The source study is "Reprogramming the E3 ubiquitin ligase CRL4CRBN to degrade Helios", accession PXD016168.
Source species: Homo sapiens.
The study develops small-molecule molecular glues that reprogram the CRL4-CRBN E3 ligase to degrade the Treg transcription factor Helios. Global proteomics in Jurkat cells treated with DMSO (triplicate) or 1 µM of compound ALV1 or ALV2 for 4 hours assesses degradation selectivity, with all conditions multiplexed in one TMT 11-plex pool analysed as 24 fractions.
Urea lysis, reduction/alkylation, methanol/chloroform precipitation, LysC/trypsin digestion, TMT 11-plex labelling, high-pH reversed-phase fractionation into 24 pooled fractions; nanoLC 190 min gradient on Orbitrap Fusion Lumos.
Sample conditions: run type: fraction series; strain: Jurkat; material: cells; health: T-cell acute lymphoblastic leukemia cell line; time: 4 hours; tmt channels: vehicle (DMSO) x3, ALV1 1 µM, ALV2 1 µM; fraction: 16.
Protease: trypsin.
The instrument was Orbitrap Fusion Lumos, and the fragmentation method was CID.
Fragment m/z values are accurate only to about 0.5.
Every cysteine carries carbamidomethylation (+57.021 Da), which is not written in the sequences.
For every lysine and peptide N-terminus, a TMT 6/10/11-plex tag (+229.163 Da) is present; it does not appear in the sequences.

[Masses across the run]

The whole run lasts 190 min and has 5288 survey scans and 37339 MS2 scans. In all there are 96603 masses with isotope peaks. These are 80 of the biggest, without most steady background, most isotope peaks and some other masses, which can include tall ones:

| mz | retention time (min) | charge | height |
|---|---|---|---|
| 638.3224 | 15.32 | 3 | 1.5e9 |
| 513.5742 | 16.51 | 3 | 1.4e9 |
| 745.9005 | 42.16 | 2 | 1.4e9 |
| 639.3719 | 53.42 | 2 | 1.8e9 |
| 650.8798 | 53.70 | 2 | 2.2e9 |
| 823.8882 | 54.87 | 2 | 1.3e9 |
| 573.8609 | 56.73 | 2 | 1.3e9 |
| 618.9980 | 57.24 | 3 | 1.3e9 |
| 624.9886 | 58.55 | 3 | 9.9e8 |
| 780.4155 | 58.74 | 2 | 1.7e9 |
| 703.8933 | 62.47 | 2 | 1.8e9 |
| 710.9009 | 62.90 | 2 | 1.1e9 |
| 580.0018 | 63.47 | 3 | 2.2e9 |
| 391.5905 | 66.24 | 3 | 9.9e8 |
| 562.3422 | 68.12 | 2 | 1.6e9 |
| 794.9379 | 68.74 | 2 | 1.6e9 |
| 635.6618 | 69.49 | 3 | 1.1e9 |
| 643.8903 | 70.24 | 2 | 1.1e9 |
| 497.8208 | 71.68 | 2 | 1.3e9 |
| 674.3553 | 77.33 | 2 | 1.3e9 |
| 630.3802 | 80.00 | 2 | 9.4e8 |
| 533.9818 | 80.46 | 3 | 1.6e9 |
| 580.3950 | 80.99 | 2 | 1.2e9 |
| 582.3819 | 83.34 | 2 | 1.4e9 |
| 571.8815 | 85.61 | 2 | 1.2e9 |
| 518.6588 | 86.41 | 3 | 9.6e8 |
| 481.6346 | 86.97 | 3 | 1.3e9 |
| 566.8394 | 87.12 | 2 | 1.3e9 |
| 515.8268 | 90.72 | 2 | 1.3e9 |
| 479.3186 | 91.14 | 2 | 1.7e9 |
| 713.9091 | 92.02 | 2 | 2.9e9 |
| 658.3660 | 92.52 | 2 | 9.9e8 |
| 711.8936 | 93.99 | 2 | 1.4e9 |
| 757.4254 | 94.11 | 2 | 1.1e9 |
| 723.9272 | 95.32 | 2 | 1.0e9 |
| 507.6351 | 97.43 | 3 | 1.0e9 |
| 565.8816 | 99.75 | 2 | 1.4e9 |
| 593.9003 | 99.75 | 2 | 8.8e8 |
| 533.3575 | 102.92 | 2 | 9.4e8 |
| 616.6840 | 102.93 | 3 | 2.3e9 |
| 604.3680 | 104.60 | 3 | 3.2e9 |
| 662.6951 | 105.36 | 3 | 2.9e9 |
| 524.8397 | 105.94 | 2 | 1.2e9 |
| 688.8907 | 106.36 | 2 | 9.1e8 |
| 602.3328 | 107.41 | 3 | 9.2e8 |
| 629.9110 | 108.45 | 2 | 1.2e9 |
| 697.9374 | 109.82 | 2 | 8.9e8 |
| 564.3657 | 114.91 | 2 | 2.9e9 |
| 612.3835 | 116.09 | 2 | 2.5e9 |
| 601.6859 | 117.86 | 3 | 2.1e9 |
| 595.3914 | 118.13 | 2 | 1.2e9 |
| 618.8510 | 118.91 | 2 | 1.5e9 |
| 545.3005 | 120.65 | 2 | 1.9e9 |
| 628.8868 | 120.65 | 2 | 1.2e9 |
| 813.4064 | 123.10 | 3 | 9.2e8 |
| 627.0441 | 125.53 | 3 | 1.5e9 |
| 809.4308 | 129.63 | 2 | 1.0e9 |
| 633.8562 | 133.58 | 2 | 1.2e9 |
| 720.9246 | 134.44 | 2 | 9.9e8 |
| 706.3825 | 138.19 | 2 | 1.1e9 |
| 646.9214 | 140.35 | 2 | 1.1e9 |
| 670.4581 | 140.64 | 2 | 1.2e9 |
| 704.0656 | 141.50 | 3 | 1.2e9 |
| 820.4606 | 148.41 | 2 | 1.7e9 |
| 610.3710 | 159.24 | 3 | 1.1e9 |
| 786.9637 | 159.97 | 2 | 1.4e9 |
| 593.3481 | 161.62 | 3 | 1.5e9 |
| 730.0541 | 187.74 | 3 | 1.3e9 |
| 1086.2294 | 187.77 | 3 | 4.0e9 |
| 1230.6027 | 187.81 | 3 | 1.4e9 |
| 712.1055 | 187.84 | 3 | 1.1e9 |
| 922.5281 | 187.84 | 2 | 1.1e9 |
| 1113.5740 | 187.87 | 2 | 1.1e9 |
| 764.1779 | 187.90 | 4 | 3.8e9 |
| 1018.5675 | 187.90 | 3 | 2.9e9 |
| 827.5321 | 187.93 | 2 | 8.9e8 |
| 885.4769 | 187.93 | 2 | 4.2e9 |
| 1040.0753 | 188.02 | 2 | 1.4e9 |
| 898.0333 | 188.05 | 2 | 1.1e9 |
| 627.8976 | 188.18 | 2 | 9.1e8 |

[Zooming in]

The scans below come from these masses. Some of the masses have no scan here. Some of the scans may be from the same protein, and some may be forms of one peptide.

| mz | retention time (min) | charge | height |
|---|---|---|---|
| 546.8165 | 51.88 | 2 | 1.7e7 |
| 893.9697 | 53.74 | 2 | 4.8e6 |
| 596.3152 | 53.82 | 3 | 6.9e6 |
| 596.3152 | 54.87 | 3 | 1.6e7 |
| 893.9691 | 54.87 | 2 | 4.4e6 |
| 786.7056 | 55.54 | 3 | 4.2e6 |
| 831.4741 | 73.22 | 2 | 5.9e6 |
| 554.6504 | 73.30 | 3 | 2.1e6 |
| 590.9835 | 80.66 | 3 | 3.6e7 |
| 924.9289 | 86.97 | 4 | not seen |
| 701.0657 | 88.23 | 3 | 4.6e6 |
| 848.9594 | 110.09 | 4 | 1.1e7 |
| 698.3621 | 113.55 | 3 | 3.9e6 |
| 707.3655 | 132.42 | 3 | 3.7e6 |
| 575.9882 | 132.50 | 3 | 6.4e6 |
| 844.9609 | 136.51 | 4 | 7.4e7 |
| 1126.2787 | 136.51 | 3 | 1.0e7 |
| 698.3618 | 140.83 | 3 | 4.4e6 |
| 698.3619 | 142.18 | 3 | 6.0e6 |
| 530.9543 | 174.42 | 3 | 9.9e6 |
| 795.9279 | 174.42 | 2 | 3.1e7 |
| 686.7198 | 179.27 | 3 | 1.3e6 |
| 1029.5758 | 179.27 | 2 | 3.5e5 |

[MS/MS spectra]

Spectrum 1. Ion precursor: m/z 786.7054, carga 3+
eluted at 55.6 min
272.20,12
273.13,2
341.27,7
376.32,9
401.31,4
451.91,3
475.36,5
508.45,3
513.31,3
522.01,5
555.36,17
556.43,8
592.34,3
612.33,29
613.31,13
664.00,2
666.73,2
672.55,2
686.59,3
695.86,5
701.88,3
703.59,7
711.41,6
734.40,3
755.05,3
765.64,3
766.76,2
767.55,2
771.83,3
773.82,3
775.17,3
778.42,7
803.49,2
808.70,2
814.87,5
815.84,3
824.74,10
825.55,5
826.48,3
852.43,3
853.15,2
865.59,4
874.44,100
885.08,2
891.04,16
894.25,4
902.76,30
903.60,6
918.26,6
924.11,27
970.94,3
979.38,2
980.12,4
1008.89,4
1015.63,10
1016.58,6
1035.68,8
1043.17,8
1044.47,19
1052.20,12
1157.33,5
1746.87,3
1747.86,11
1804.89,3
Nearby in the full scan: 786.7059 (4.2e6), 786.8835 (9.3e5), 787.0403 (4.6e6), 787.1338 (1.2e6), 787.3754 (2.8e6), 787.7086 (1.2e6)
Peptide candidates:
1) CSDPNVICETQNVGPGEPR 99%
Fragment assignments: 272.20 -> y2+, 401.31 -> y3+, 555.36 -> y5+, 612.33 -> y6+, 711.41 -> y7+, 672.55 -> y12++, 778.42 -> y14++, 803.49 -> b5+, 1015.63 -> b7+, 703.59 -> b10++, 767.55 -> b11++, 824.74 -> b12++, 1746.87 -> b13+, 902.76 -> b14++, 1044.47 -> b17++, 556.43 -> y5+ 13C, 613.31 -> y6+ 13C, 1016.58 -> b7+ 13C

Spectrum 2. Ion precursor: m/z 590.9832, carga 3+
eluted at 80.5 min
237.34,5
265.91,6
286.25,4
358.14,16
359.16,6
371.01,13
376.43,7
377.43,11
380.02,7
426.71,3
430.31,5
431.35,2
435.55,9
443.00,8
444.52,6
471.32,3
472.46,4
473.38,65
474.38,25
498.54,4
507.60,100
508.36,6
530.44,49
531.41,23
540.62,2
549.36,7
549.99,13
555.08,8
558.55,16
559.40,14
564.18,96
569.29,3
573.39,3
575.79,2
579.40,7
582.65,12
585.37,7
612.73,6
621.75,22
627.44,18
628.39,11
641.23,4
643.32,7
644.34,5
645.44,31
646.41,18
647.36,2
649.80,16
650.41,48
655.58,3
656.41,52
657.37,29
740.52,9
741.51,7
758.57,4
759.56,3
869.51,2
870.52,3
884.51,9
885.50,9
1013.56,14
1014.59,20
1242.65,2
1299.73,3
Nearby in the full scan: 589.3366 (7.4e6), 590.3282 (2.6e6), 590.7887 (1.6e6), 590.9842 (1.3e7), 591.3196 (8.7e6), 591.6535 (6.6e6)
Peptide candidates:
1) EAPEPMELDGPK 99%
Fragment assignments: 376.43 -> y1+, 473.38 -> y2+, 237.34 -> y2++, 530.44 -> y3+, 265.91 -> y3++, 645.44 -> y4+, 758.57 -> y5+, 444.52 -> y6++, 558.55 -> y8++, 430.31 -> b2+, 656.41 -> b4+, 377.43 -> b5++, 884.51 -> b6+, 443.00 -> b6++, 1013.56 -> b7+, 507.60 -> b7++, 564.18 -> b8++, 621.75 -> b9++, 649.80 -> b10++, 627.44 -> y4-H2O+, 740.52 -> y5-H2O+, 869.51 -> y6-H2O+, 870.52 -> y6-NH3+, 435.55 -> y6-H2O++, 549.36 -> y8-H2O++, 474.38 -> y2+ 13C, 531.41 -> y3+ 13C, 657.37 -> b4+ 13C

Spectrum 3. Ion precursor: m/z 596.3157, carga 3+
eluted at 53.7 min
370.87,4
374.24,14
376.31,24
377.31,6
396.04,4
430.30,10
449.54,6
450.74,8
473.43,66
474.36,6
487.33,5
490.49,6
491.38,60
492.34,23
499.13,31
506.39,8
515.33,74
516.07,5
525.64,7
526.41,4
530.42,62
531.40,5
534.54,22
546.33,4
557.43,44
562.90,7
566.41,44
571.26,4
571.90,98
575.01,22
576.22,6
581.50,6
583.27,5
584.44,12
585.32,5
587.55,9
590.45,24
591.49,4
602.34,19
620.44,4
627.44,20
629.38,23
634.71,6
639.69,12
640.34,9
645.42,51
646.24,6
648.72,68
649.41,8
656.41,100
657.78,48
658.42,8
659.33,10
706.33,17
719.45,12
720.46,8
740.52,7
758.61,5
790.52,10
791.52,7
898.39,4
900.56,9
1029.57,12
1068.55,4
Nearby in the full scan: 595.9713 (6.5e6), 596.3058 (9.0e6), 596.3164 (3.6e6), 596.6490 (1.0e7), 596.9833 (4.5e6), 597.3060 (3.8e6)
Against scan 2, this peptide measures about 16.00 Da heavier. The peaks in common include that scan's b2+, b4+, y1+, y2+, y3+, y4+ and y5+. Shifted by that mass, divided by the ion's charge: that scan's b6+ to 900.56, b6++ to 450.74, b7+ to 1029.57, b7++ to 515.33, b8++ to 571.90.
Peptide candidates:
1) EAPEPM(ox)ELDGPK 99%
Fragment assignments: 376.31 -> y1+, 473.43 -> y2+, 530.42 -> y3+, 645.42 -> y4+, 758.61 -> y5+, 566.41 -> y8++, 430.30 -> b2+, 656.41 -> b4+, 900.56 -> b6+, 450.74 -> b6++, 1029.57 -> b7+, 515.33 -> b7++, 571.90 -> b8++, 629.38 -> b9++, 657.78 -> b10++, 627.44 -> y4-H2O+, 740.52 -> y5-H2O+, 506.39 -> b7-H2O++, 562.90 -> b8-H2O++, 620.44 -> b9-H2O++, 590.45 -> parent-H2O+++, 377.31 -> y1+ 13C, 474.36 -> y2+ 13C, 531.40 -> y3+ 13C, 646.24 -> y4+ 13C

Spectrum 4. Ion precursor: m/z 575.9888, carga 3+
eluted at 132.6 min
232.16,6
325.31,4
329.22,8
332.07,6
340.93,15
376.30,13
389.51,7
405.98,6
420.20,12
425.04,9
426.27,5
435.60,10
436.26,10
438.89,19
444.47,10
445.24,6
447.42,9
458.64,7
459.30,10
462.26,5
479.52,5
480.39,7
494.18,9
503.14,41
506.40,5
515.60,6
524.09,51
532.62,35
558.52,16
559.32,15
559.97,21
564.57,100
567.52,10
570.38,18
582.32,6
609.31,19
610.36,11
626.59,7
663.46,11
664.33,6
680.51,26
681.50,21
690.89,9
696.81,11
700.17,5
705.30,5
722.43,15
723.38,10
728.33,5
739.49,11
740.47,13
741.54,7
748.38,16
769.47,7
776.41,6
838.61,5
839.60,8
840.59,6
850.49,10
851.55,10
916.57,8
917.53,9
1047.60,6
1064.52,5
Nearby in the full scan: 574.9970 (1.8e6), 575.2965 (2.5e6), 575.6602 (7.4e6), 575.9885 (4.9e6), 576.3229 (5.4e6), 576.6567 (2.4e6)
Peptide candidates:
1) LHLSPVQIFDDGR 99%
Fragment assignments: 232.16 -> y2+, 609.31 -> y5+, 722.43 -> y6+, 850.49 -> y7+, 524.09 -> y9++, 567.52 -> y10++, 480.39 -> b2+, 680.51 -> b4+, 340.93 -> b4++, 389.51 -> b5++, 438.89 -> b6++, 503.14 -> b7++, 690.89 -> b10++, 748.38 -> b11++, 776.41 -> b12++, 329.22 -> y3-H2O+, 558.52 -> y10-H2O++, 570.38 -> parent-H2O+++

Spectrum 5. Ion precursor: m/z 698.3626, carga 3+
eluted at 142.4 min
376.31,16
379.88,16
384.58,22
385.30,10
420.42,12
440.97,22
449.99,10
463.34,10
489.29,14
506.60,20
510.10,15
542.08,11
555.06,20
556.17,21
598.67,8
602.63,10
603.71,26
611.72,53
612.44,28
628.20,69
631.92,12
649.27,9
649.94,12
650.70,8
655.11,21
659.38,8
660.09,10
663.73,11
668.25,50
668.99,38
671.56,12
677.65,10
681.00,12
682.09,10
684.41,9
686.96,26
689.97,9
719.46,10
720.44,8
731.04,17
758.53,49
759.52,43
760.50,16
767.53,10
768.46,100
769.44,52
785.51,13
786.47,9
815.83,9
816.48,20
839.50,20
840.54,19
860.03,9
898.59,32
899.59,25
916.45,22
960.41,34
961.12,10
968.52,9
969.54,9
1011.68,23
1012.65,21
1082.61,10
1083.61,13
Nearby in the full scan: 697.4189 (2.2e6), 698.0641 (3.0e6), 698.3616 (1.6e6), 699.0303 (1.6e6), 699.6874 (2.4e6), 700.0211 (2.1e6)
Peptide candidates:
1) QYYTLLNQ(deam)APDMLHR 90%
2) QYYTLLN(deam)QAPDMLHR 10%
Fragment assignments (best match): 768.46 -> y6+, 839.50 -> y7+, 420.42 -> y7++, 968.52 -> y8+, 1082.61 -> y9+, 542.08 -> y9++, 598.67 -> y10++, 655.11 -> y11++, 684.41 -> b3+, 785.51 -> b4+, 898.59 -> b5+, 1011.68 -> b6+, 628.20 -> b8++, 960.41 -> b14++, 786.47 -> b4+ 13C

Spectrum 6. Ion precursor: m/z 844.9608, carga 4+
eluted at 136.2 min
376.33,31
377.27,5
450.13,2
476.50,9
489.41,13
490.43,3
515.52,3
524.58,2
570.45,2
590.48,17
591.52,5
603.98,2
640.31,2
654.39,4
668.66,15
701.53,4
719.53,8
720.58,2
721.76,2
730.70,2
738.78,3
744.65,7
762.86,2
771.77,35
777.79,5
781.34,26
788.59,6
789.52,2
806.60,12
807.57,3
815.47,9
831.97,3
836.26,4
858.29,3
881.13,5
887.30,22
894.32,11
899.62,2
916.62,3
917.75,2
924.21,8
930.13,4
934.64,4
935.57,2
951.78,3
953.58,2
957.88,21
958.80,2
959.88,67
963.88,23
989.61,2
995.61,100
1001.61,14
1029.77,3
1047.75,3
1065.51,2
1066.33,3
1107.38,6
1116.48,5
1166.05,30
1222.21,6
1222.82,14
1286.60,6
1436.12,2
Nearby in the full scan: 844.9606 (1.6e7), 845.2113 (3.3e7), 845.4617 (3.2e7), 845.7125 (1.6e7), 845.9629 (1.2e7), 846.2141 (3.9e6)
Peptide candidates:
1) VVAAPQRPGTEPQPEMPDTVLQSETLK 99%
Fragment assignments: 376.33 -> y1+, 489.41 -> y2+, 590.48 -> y3+, 719.53 -> y4+, 806.60 -> y5+, 1047.75 -> y7+, 570.45 -> b4+, 951.78 -> b7+, 476.50 -> b7++, 603.98 -> b10++, 668.66 -> b11++, 781.34 -> b13++, 894.32 -> b15++, 959.88 -> b16++, 1166.05 -> b20++, 1222.21 -> b21++, 701.53 -> y4-H2O+, 788.59 -> y5-H2O+, 916.62 -> y6-H2O+, 1029.77 -> y7-H2O+, 377.27 -> y1+ 13C, 490.43 -> y2+ 13C, 591.52 -> y3+ 13C, 720.58 -> y4+ 13C, 789.52 -> y5-H2O+ 13C, 807.57 -> y5+ 13C

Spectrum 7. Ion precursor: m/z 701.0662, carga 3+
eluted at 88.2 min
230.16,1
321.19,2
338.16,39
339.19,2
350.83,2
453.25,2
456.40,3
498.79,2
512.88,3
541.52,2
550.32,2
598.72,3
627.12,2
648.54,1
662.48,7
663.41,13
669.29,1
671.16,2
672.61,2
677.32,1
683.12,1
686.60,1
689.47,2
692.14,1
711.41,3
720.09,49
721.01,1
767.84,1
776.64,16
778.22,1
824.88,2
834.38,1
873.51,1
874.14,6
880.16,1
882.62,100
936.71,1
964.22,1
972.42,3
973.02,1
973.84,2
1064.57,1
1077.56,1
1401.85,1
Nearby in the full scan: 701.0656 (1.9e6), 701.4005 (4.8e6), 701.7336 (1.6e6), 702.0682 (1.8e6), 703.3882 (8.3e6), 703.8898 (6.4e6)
Peptide candidates:
1) LKPNLGNGADLPN(deam)YR 99%
Fragment assignments: 338.16 -> y2+, 453.25 -> y3+, 663.41 -> y5+, 1077.56 -> y10+, 456.40 -> b4++, 512.88 -> b5++, 541.52 -> b6++, 598.72 -> b7++, 662.48 -> b9++, 720.09 -> b10++, 776.64 -> b11++, 882.62 -> b13++, 321.19 -> y2-NH3+

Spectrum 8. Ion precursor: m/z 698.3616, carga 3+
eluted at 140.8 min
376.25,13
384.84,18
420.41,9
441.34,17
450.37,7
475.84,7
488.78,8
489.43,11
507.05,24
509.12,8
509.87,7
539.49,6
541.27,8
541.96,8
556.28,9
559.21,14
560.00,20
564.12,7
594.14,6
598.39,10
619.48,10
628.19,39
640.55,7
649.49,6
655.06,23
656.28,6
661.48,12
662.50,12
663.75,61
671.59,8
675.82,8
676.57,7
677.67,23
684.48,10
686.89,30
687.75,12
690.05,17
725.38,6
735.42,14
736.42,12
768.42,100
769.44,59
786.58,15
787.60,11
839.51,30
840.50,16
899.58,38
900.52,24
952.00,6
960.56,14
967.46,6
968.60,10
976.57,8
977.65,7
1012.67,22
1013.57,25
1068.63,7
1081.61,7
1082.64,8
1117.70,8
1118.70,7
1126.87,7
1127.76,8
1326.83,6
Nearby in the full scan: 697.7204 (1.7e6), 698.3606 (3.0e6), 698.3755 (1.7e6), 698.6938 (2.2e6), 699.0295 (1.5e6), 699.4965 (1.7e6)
The same precursor as scan 5, but 2 min earlier. A modification may sit on another residue here, which would move the fragments between the two sites. Recurring here: that scan's b8++, y6+, y7+ and y7++.
Peptide candidates:
1) Q(deam)YYTLLNQAPDMLHR 70%
Fragment assignments: 556.28 -> y4+, 768.42 -> y6+, 839.51 -> y7+, 420.41 -> y7++, 967.46 -> y8+, 1081.61 -> y9+, 541.27 -> y9++, 899.58 -> b5+, 450.37 -> b5++, 1012.67 -> b6+, 507.05 -> b6++, 564.12 -> b7++, 628.19 -> b8++, 663.75 -> b9++, 786.58 -> y13++ or b4+, 840.50 -> y7+ 13C, 900.52 -> b5+ 13C

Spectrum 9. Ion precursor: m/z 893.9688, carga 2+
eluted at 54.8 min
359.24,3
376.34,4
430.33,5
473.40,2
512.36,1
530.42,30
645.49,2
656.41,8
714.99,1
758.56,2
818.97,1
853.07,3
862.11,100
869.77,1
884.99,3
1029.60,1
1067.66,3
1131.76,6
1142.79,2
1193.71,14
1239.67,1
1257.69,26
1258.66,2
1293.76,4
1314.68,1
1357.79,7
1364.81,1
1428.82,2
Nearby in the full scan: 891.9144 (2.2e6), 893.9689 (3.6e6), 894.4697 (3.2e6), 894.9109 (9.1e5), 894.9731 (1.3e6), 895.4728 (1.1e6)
Same neutral mass as scan 3, at another charge. Recurring here: that scan's b2+, b4+, b7+, y1+, y2+, y3+, y4+ and y5+.
Peptide candidates:
1) EAPEPM(ox)ELDGPK 99%
Fragment assignments: 376.34 -> y1+, 473.40 -> y2+, 530.42 -> y3+, 645.49 -> y4+, 758.56 -> y5+, 1131.76 -> y8+, 1357.79 -> y10+, 1428.82 -> y11+, 430.33 -> b2+, 656.41 -> b4+, 1029.60 -> b7+, 1257.69 -> b9+, 1314.68 -> b10+, 1239.67 -> b9-H2O+, 884.99 -> parent-H2O++, 1258.66 -> b9+ 13C

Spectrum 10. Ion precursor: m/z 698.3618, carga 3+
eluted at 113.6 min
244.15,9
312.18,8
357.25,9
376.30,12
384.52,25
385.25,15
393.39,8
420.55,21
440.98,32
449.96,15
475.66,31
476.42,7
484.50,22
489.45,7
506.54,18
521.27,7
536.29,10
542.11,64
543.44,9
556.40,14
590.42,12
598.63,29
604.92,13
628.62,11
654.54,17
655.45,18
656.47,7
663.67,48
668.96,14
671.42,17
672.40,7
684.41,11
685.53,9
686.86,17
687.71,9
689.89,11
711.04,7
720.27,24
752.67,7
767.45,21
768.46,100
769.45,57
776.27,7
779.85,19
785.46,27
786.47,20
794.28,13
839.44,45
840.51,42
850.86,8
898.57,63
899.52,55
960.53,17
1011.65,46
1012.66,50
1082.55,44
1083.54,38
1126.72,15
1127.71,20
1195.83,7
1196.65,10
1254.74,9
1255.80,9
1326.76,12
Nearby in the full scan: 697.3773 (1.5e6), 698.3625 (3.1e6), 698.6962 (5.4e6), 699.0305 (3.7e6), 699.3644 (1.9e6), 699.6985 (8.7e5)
Same precursor as scan 5, but 29 min earlier. A modification may sit on another residue here, which would move the fragments between the two sites. Recurring here: that scan's b5+, b6+, y6+, y7+, y7++, y9+, y9++ and y10++.
Peptide candidates:
1) QYYTLLN(deam)QAPDMLHR 85%
2) QYYTLLNQ(deam)APDMLHR 10%
Fragment assignments (best match): 312.18 -> y2+, 556.40 -> y4+, 671.42 -> y5+, 768.46 -> y6+, 839.44 -> y7+, 420.55 -> y7++, 484.50 -> y8++, 1082.55 -> y9+, 542.11 -> y9++, 1195.83 -> y10+, 598.63 -> y10++, 521.27 -> b2+, 684.41 -> b3+, 785.46 -> b4+, 898.57 -> b5+, 449.96 -> b5++, 1011.65 -> b6+, 506.54 -> b6++, 1126.72 -> b7+, 1254.74 -> b8+, 663.67 -> b9++, 767.45 -> b4-H2O+, 654.54 -> b9-H2O++, 672.40 -> y5+ 13C, 1083.54 -> y9+ 13C, 1255.80 -> b8+ 13C

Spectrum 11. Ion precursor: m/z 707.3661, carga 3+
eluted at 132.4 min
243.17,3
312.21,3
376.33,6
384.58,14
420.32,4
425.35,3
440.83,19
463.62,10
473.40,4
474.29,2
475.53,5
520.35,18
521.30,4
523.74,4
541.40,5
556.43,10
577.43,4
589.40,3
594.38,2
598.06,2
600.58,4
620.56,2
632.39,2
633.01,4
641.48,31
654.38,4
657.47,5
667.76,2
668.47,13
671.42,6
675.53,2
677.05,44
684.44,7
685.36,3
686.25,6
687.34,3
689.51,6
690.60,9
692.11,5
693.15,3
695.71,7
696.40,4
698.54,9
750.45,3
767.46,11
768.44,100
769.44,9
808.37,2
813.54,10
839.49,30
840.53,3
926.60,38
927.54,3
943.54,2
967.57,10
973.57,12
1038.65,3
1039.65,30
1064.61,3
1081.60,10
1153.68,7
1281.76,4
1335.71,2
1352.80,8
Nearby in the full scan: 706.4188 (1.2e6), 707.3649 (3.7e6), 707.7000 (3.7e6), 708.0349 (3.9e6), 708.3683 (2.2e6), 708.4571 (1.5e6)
Compared with scan 5, this peptide measures about 27.01 Da heavier. Shared peaks include scan 5's b3+, y6+, y7+ and y7++. Moved by the same mass, divided by the ion's charge: that scan's b8++ to 641.48, b14++ to 973.57.
Peptide candidates:
1) QYYT(fo)LLNQAPDMLHR 85%
Fragment assignments: 312.21 -> y2+, 425.35 -> y3+, 556.43 -> y4+, 671.42 -> y5+, 768.44 -> y6+, 839.49 -> y7+, 420.32 -> y7++, 967.57 -> y8+, 1081.60 -> y9+, 541.40 -> y9++, 598.06 -> y10++, 684.44 -> b3+, 813.54 -> b4+, 926.60 -> b5+, 1039.65 -> b6+, 520.35 -> b6++, 1153.68 -> b7+, 577.43 -> b7++, 1281.76 -> b8+, 641.48 -> b8++, 1352.80 -> b9+, 677.05 -> b9++, 973.57 -> b14++, 750.45 -> y6-H2O+, 1064.61 -> y9-NH3+, 632.39 -> b8-H2O++, 1335.71 -> b9-NH3+, 685.36 -> b3+ 13C, 769.44 -> y6+ 13C, 840.53 -> y7+ 13C, 927.54 -> b5+ 13C

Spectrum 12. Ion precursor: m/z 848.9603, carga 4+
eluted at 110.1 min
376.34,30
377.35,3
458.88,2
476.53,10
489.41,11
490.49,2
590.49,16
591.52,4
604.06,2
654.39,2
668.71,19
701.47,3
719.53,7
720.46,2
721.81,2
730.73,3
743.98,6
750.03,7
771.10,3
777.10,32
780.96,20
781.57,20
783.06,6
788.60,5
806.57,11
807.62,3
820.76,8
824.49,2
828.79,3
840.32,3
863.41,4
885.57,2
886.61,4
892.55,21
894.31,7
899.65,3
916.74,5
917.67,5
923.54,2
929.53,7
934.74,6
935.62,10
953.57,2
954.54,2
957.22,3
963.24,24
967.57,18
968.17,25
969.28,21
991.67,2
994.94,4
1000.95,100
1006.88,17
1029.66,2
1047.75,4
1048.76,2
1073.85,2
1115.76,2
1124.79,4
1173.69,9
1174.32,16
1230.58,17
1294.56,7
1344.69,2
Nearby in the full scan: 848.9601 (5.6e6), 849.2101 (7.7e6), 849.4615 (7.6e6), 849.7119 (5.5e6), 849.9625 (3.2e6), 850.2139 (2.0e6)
Against scan 6, this peptide measures about 16.00 Da heavier. The peaks in common include scan 6's b13++, b15++, y1+, y2+, y3+, y4+, y5+ and y7+. Moved by the same mass, divided by the ion's charge: scan 6's b16++ to 967.57, b21++ to 1230.58.
Peptide candidates:
1) VVAAPQRPGTEPQPEM(ox)PDTVLQSETLK 99%
Fragment assignments: 376.34 -> y1+, 489.41 -> y2+, 590.49 -> y3+, 719.53 -> y4+, 806.57 -> y5+, 1047.75 -> y7+, 476.53 -> b7++, 604.06 -> b10++, 668.71 -> b11++, 780.96 -> b13++, 894.31 -> b15++, 967.57 -> b16++, 1073.85 -> b18++, 1230.58 -> b21++, 1294.56 -> b22++, 701.47 -> y4-H2O+, 788.60 -> y5-H2O+, 820.76 -> b14-H2O++, 377.35 -> y1+ 13C, 490.49 -> y2+ 13C, 591.52 -> y3+ 13C, 720.46 -> y4+ 13C, 807.62 -> y5+ 13C

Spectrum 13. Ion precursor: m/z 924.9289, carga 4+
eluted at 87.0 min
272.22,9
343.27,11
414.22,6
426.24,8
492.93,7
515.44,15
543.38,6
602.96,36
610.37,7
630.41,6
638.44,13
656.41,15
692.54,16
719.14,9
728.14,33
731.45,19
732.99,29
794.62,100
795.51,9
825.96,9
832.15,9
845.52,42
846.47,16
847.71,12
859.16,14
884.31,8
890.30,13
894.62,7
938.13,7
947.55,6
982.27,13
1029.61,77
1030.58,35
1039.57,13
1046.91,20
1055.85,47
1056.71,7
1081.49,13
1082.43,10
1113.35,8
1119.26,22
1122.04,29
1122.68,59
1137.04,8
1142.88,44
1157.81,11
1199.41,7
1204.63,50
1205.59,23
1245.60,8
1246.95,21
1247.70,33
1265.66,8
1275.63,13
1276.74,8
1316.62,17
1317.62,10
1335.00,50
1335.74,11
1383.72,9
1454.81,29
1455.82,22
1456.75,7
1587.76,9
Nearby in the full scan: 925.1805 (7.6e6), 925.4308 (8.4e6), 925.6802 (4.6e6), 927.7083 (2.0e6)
Peptide candidates:
1) VSWENPSPQEAPAAESAEPSQAPCSETSEAAPR 99%
Fragment assignments: 272.22 -> y2+, 343.27 -> y3+, 414.22 -> y4+, 543.38 -> y5+, 630.41 -> y6+, 947.55 -> y9+, 1204.63 -> y11+, 602.96 -> y11++, 1275.63 -> y12+, 638.44 -> y12++, 1587.76 -> y15+, 794.62 -> y15++, 859.16 -> y16++, 894.62 -> y17++, 938.13 -> y18++, 1122.04 -> y22++, 1157.81 -> y23++, 1335.00 -> y26++, 845.52 -> b5+, 1029.61 -> b7+, 515.44 -> b7++, 1383.72 -> b10+, 692.54 -> b10++, 1454.81 -> b11+, 728.14 -> b11++, 1055.85 -> b18++, 982.27 -> b17-H2O++, 731.45 -> y7+ or b4+, 846.47 -> b5+ 13C, 1030.58 -> b7+ 13C, 1205.59 -> y11+ 13C, 1276.74 -> y12+ 13C, 1455.82 -> b11+ 13C

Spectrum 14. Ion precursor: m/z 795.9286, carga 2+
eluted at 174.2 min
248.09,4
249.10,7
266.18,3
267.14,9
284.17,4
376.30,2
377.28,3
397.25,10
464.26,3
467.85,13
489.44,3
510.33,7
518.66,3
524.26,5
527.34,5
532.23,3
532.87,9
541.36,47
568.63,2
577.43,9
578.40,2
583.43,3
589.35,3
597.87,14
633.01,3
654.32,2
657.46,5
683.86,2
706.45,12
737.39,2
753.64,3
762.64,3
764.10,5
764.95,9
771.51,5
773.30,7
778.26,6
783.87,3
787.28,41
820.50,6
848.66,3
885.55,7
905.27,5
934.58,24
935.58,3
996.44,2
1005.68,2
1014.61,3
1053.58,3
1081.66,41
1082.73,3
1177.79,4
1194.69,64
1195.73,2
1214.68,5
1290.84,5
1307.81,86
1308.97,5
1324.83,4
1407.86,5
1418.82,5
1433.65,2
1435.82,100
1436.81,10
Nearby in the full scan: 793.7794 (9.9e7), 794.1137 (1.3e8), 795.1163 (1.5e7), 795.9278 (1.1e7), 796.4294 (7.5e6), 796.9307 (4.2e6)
Peptide candidates:
1) FSLENNFLLQH 99%
Fragment assignments: 284.17 -> y2+, 397.25 -> y3+, 510.33 -> y4+, 657.46 -> y5+, 771.51 -> y6+, 885.55 -> y7+, 1014.61 -> y8+, 1214.68 -> y10+, 377.28 -> b1+, 464.26 -> b2+, 577.43 -> b3+, 706.45 -> b4+, 820.50 -> b5+, 934.58 -> b6+, 1081.66 -> b7+, 1194.69 -> b8+, 1307.81 -> b9+, 1435.82 -> b10+, 266.18 -> y2-H2O+, 267.14 -> y2-NH3+, 1177.79 -> b8-NH3+, 1290.84 -> b9-NH3+, 1418.82 -> b10-NH3+, 1053.58 -> a7+, 1407.86 -> a10+, 787.28 -> parent-H2O++, 578.40 -> b3+ 13C, 935.58 -> b6+ 13C, 1082.73 -> b7+ 13C, 1195.73 -> b8+ 13C, 1308.97 -> b9+ 13C, 1436.81 -> b10+ 13C

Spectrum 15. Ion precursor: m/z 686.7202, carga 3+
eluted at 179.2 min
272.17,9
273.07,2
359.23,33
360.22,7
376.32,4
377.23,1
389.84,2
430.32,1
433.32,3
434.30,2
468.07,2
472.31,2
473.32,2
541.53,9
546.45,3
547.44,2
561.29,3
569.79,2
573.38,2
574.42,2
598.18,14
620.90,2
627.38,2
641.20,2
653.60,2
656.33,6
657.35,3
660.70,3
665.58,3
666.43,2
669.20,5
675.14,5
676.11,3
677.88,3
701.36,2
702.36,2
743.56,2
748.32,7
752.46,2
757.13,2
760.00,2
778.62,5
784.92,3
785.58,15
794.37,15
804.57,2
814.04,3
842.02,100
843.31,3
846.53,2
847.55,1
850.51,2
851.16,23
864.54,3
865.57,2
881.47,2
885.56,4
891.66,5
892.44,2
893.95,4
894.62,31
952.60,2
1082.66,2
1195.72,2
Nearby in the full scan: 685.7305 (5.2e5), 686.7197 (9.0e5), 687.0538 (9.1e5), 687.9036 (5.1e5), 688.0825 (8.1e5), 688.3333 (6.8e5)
Peptide candidates:
1) QSPPLSLEIYQTLSPR 98%
Fragment assignments: 272.17 -> y2+, 359.23 -> y3+, 472.31 -> y4+, 573.38 -> y5+, 864.54 -> y7+, 851.16 -> y15++, 952.60 -> b7+, 541.53 -> b8++, 598.18 -> b9++, 794.37 -> b12++, 850.51 -> b13++, 893.95 -> b14++, 784.92 -> b12-H2O++, 360.22 -> y3+ 13C, 865.57 -> y7+ 13C

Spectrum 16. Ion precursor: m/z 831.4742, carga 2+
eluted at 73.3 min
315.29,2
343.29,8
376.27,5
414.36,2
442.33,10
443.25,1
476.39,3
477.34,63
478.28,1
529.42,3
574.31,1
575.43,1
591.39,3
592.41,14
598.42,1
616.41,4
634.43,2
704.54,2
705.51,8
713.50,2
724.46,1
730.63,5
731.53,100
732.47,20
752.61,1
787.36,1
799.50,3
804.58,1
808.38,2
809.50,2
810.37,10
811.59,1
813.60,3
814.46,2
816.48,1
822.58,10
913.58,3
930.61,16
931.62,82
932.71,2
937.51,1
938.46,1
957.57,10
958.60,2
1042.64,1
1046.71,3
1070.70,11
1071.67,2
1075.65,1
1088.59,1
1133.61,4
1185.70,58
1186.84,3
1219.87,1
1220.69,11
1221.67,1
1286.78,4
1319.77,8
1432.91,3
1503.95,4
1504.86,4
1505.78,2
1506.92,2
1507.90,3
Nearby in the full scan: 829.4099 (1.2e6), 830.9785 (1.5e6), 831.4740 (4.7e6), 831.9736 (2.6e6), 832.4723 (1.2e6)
Peptide candidates:
1) LVSSDPEIN(deam)TK 99%
Fragment assignments: 376.27 -> y1+, 477.34 -> y2+, 592.41 -> y3+, 705.51 -> y4+, 931.62 -> y6+, 1046.71 -> y7+, 1133.61 -> y8+, 1220.69 -> y9+, 1319.77 -> y10+, 343.29 -> b1+, 442.33 -> b2+, 529.42 -> b3+, 616.41 -> b4+, 731.53 -> b5+, 957.57 -> b7+, 1070.70 -> b8+, 1185.70 -> b9+, 1286.78 -> b10+, 913.58 -> y6-H2O+, 598.42 -> b4-H2O+, 713.50 -> b5-H2O+, 810.37 -> b6-H2O+, 315.29 -> a1+, 414.36 -> a2+, 822.58 -> parent-H2O++, 443.25 -> b2+ 13C, 478.28 -> y2+ 13C, 732.47 -> b5+ 13C, 932.71 -> y6+ 13C, 958.60 -> b7+ 13C, 1071.67 -> b8+ 13C, 1186.84 -> b9+ 13C, 1221.67 -> y9+ 13C

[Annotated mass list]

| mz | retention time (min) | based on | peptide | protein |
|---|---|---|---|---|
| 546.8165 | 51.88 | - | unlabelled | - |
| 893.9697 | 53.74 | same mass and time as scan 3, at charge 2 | EAPEPM(ox)ELDGPK | STAT1 |
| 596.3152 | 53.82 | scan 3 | EAPEPM(ox)ELDGPK | STAT1 |
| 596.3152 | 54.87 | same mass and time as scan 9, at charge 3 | EAPEPM(ox)ELDGPK | STAT1 |
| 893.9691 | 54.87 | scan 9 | EAPEPM(ox)ELDGPK | STAT1 |
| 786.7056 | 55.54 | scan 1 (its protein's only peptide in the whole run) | CSDPNVICETQNVGPGEPR | NPHP4 (rests on one peptide) |
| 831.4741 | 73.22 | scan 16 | LVSSDPEIN(deam)TK | NUDC |
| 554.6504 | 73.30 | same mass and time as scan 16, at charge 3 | LVSSDPEIN(deam)TK | NUDC |
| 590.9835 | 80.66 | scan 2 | EAPEPMELDGPK | STAT1 |
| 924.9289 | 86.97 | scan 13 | VSWENPSPQEAPAAESAEPSQAPCSETSEAAPR | PLEKHO2 |
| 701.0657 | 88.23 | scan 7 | LKPNLGNGADLPN(deam)YR | NUDC |
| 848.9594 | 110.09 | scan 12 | VVAAPQRPGTEPQPEM(ox)PDTVLQSETLK | LETM1 |
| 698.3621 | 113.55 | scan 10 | QYYTLLN(deam)QAPDMLHR (site uncertain) | G3BP1 |
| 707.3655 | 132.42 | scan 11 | QYYT(fo)LLNQAPDMLHR | G3BP1 |
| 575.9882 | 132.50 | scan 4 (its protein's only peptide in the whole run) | LHLSPVQIFDDGR | CD96 (rests on one peptide) |
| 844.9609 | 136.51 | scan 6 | VVAAPQRPGTEPQPEMPDTVLQSETLK | LETM1 |
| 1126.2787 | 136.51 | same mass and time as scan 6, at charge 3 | VVAAPQRPGTEPQPEMPDTVLQSETLK | LETM1 |
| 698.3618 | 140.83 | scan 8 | Q(deam)YYTLLNQAPDMLHR (uncertain) | G3BP1, if the peptide is right |
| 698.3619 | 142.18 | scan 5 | QYYTLLNQ(deam)APDMLHR (site uncertain) | G3BP1 |
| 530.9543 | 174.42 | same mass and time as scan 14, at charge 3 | FSLENNFLLQH | STAT1 |
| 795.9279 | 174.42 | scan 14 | FSLENNFLLQH | STAT1 |
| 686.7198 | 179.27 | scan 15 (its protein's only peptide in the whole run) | QSPPLSLEIYQTLSPR | STIM2 (rests on one peptide) |
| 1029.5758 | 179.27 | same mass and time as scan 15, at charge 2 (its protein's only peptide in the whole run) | QSPPLSLEIYQTLSPR | STIM2 (rests on one peptide) |

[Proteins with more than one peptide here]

- Scans 2, 3, 9 and 14: 2 peptides of Signal transducer and activator of transcription 1-alpha/beta (STAT1, P42224). These scans cover residues 71-81 and 686-697 of its 750 residues.
- Scans 7 and 16: 2 peptides of Nuclear migration protein nudC (NUDC, Q9Y266). These scans cover residues 159-173 and 257-267 of its 331 residues.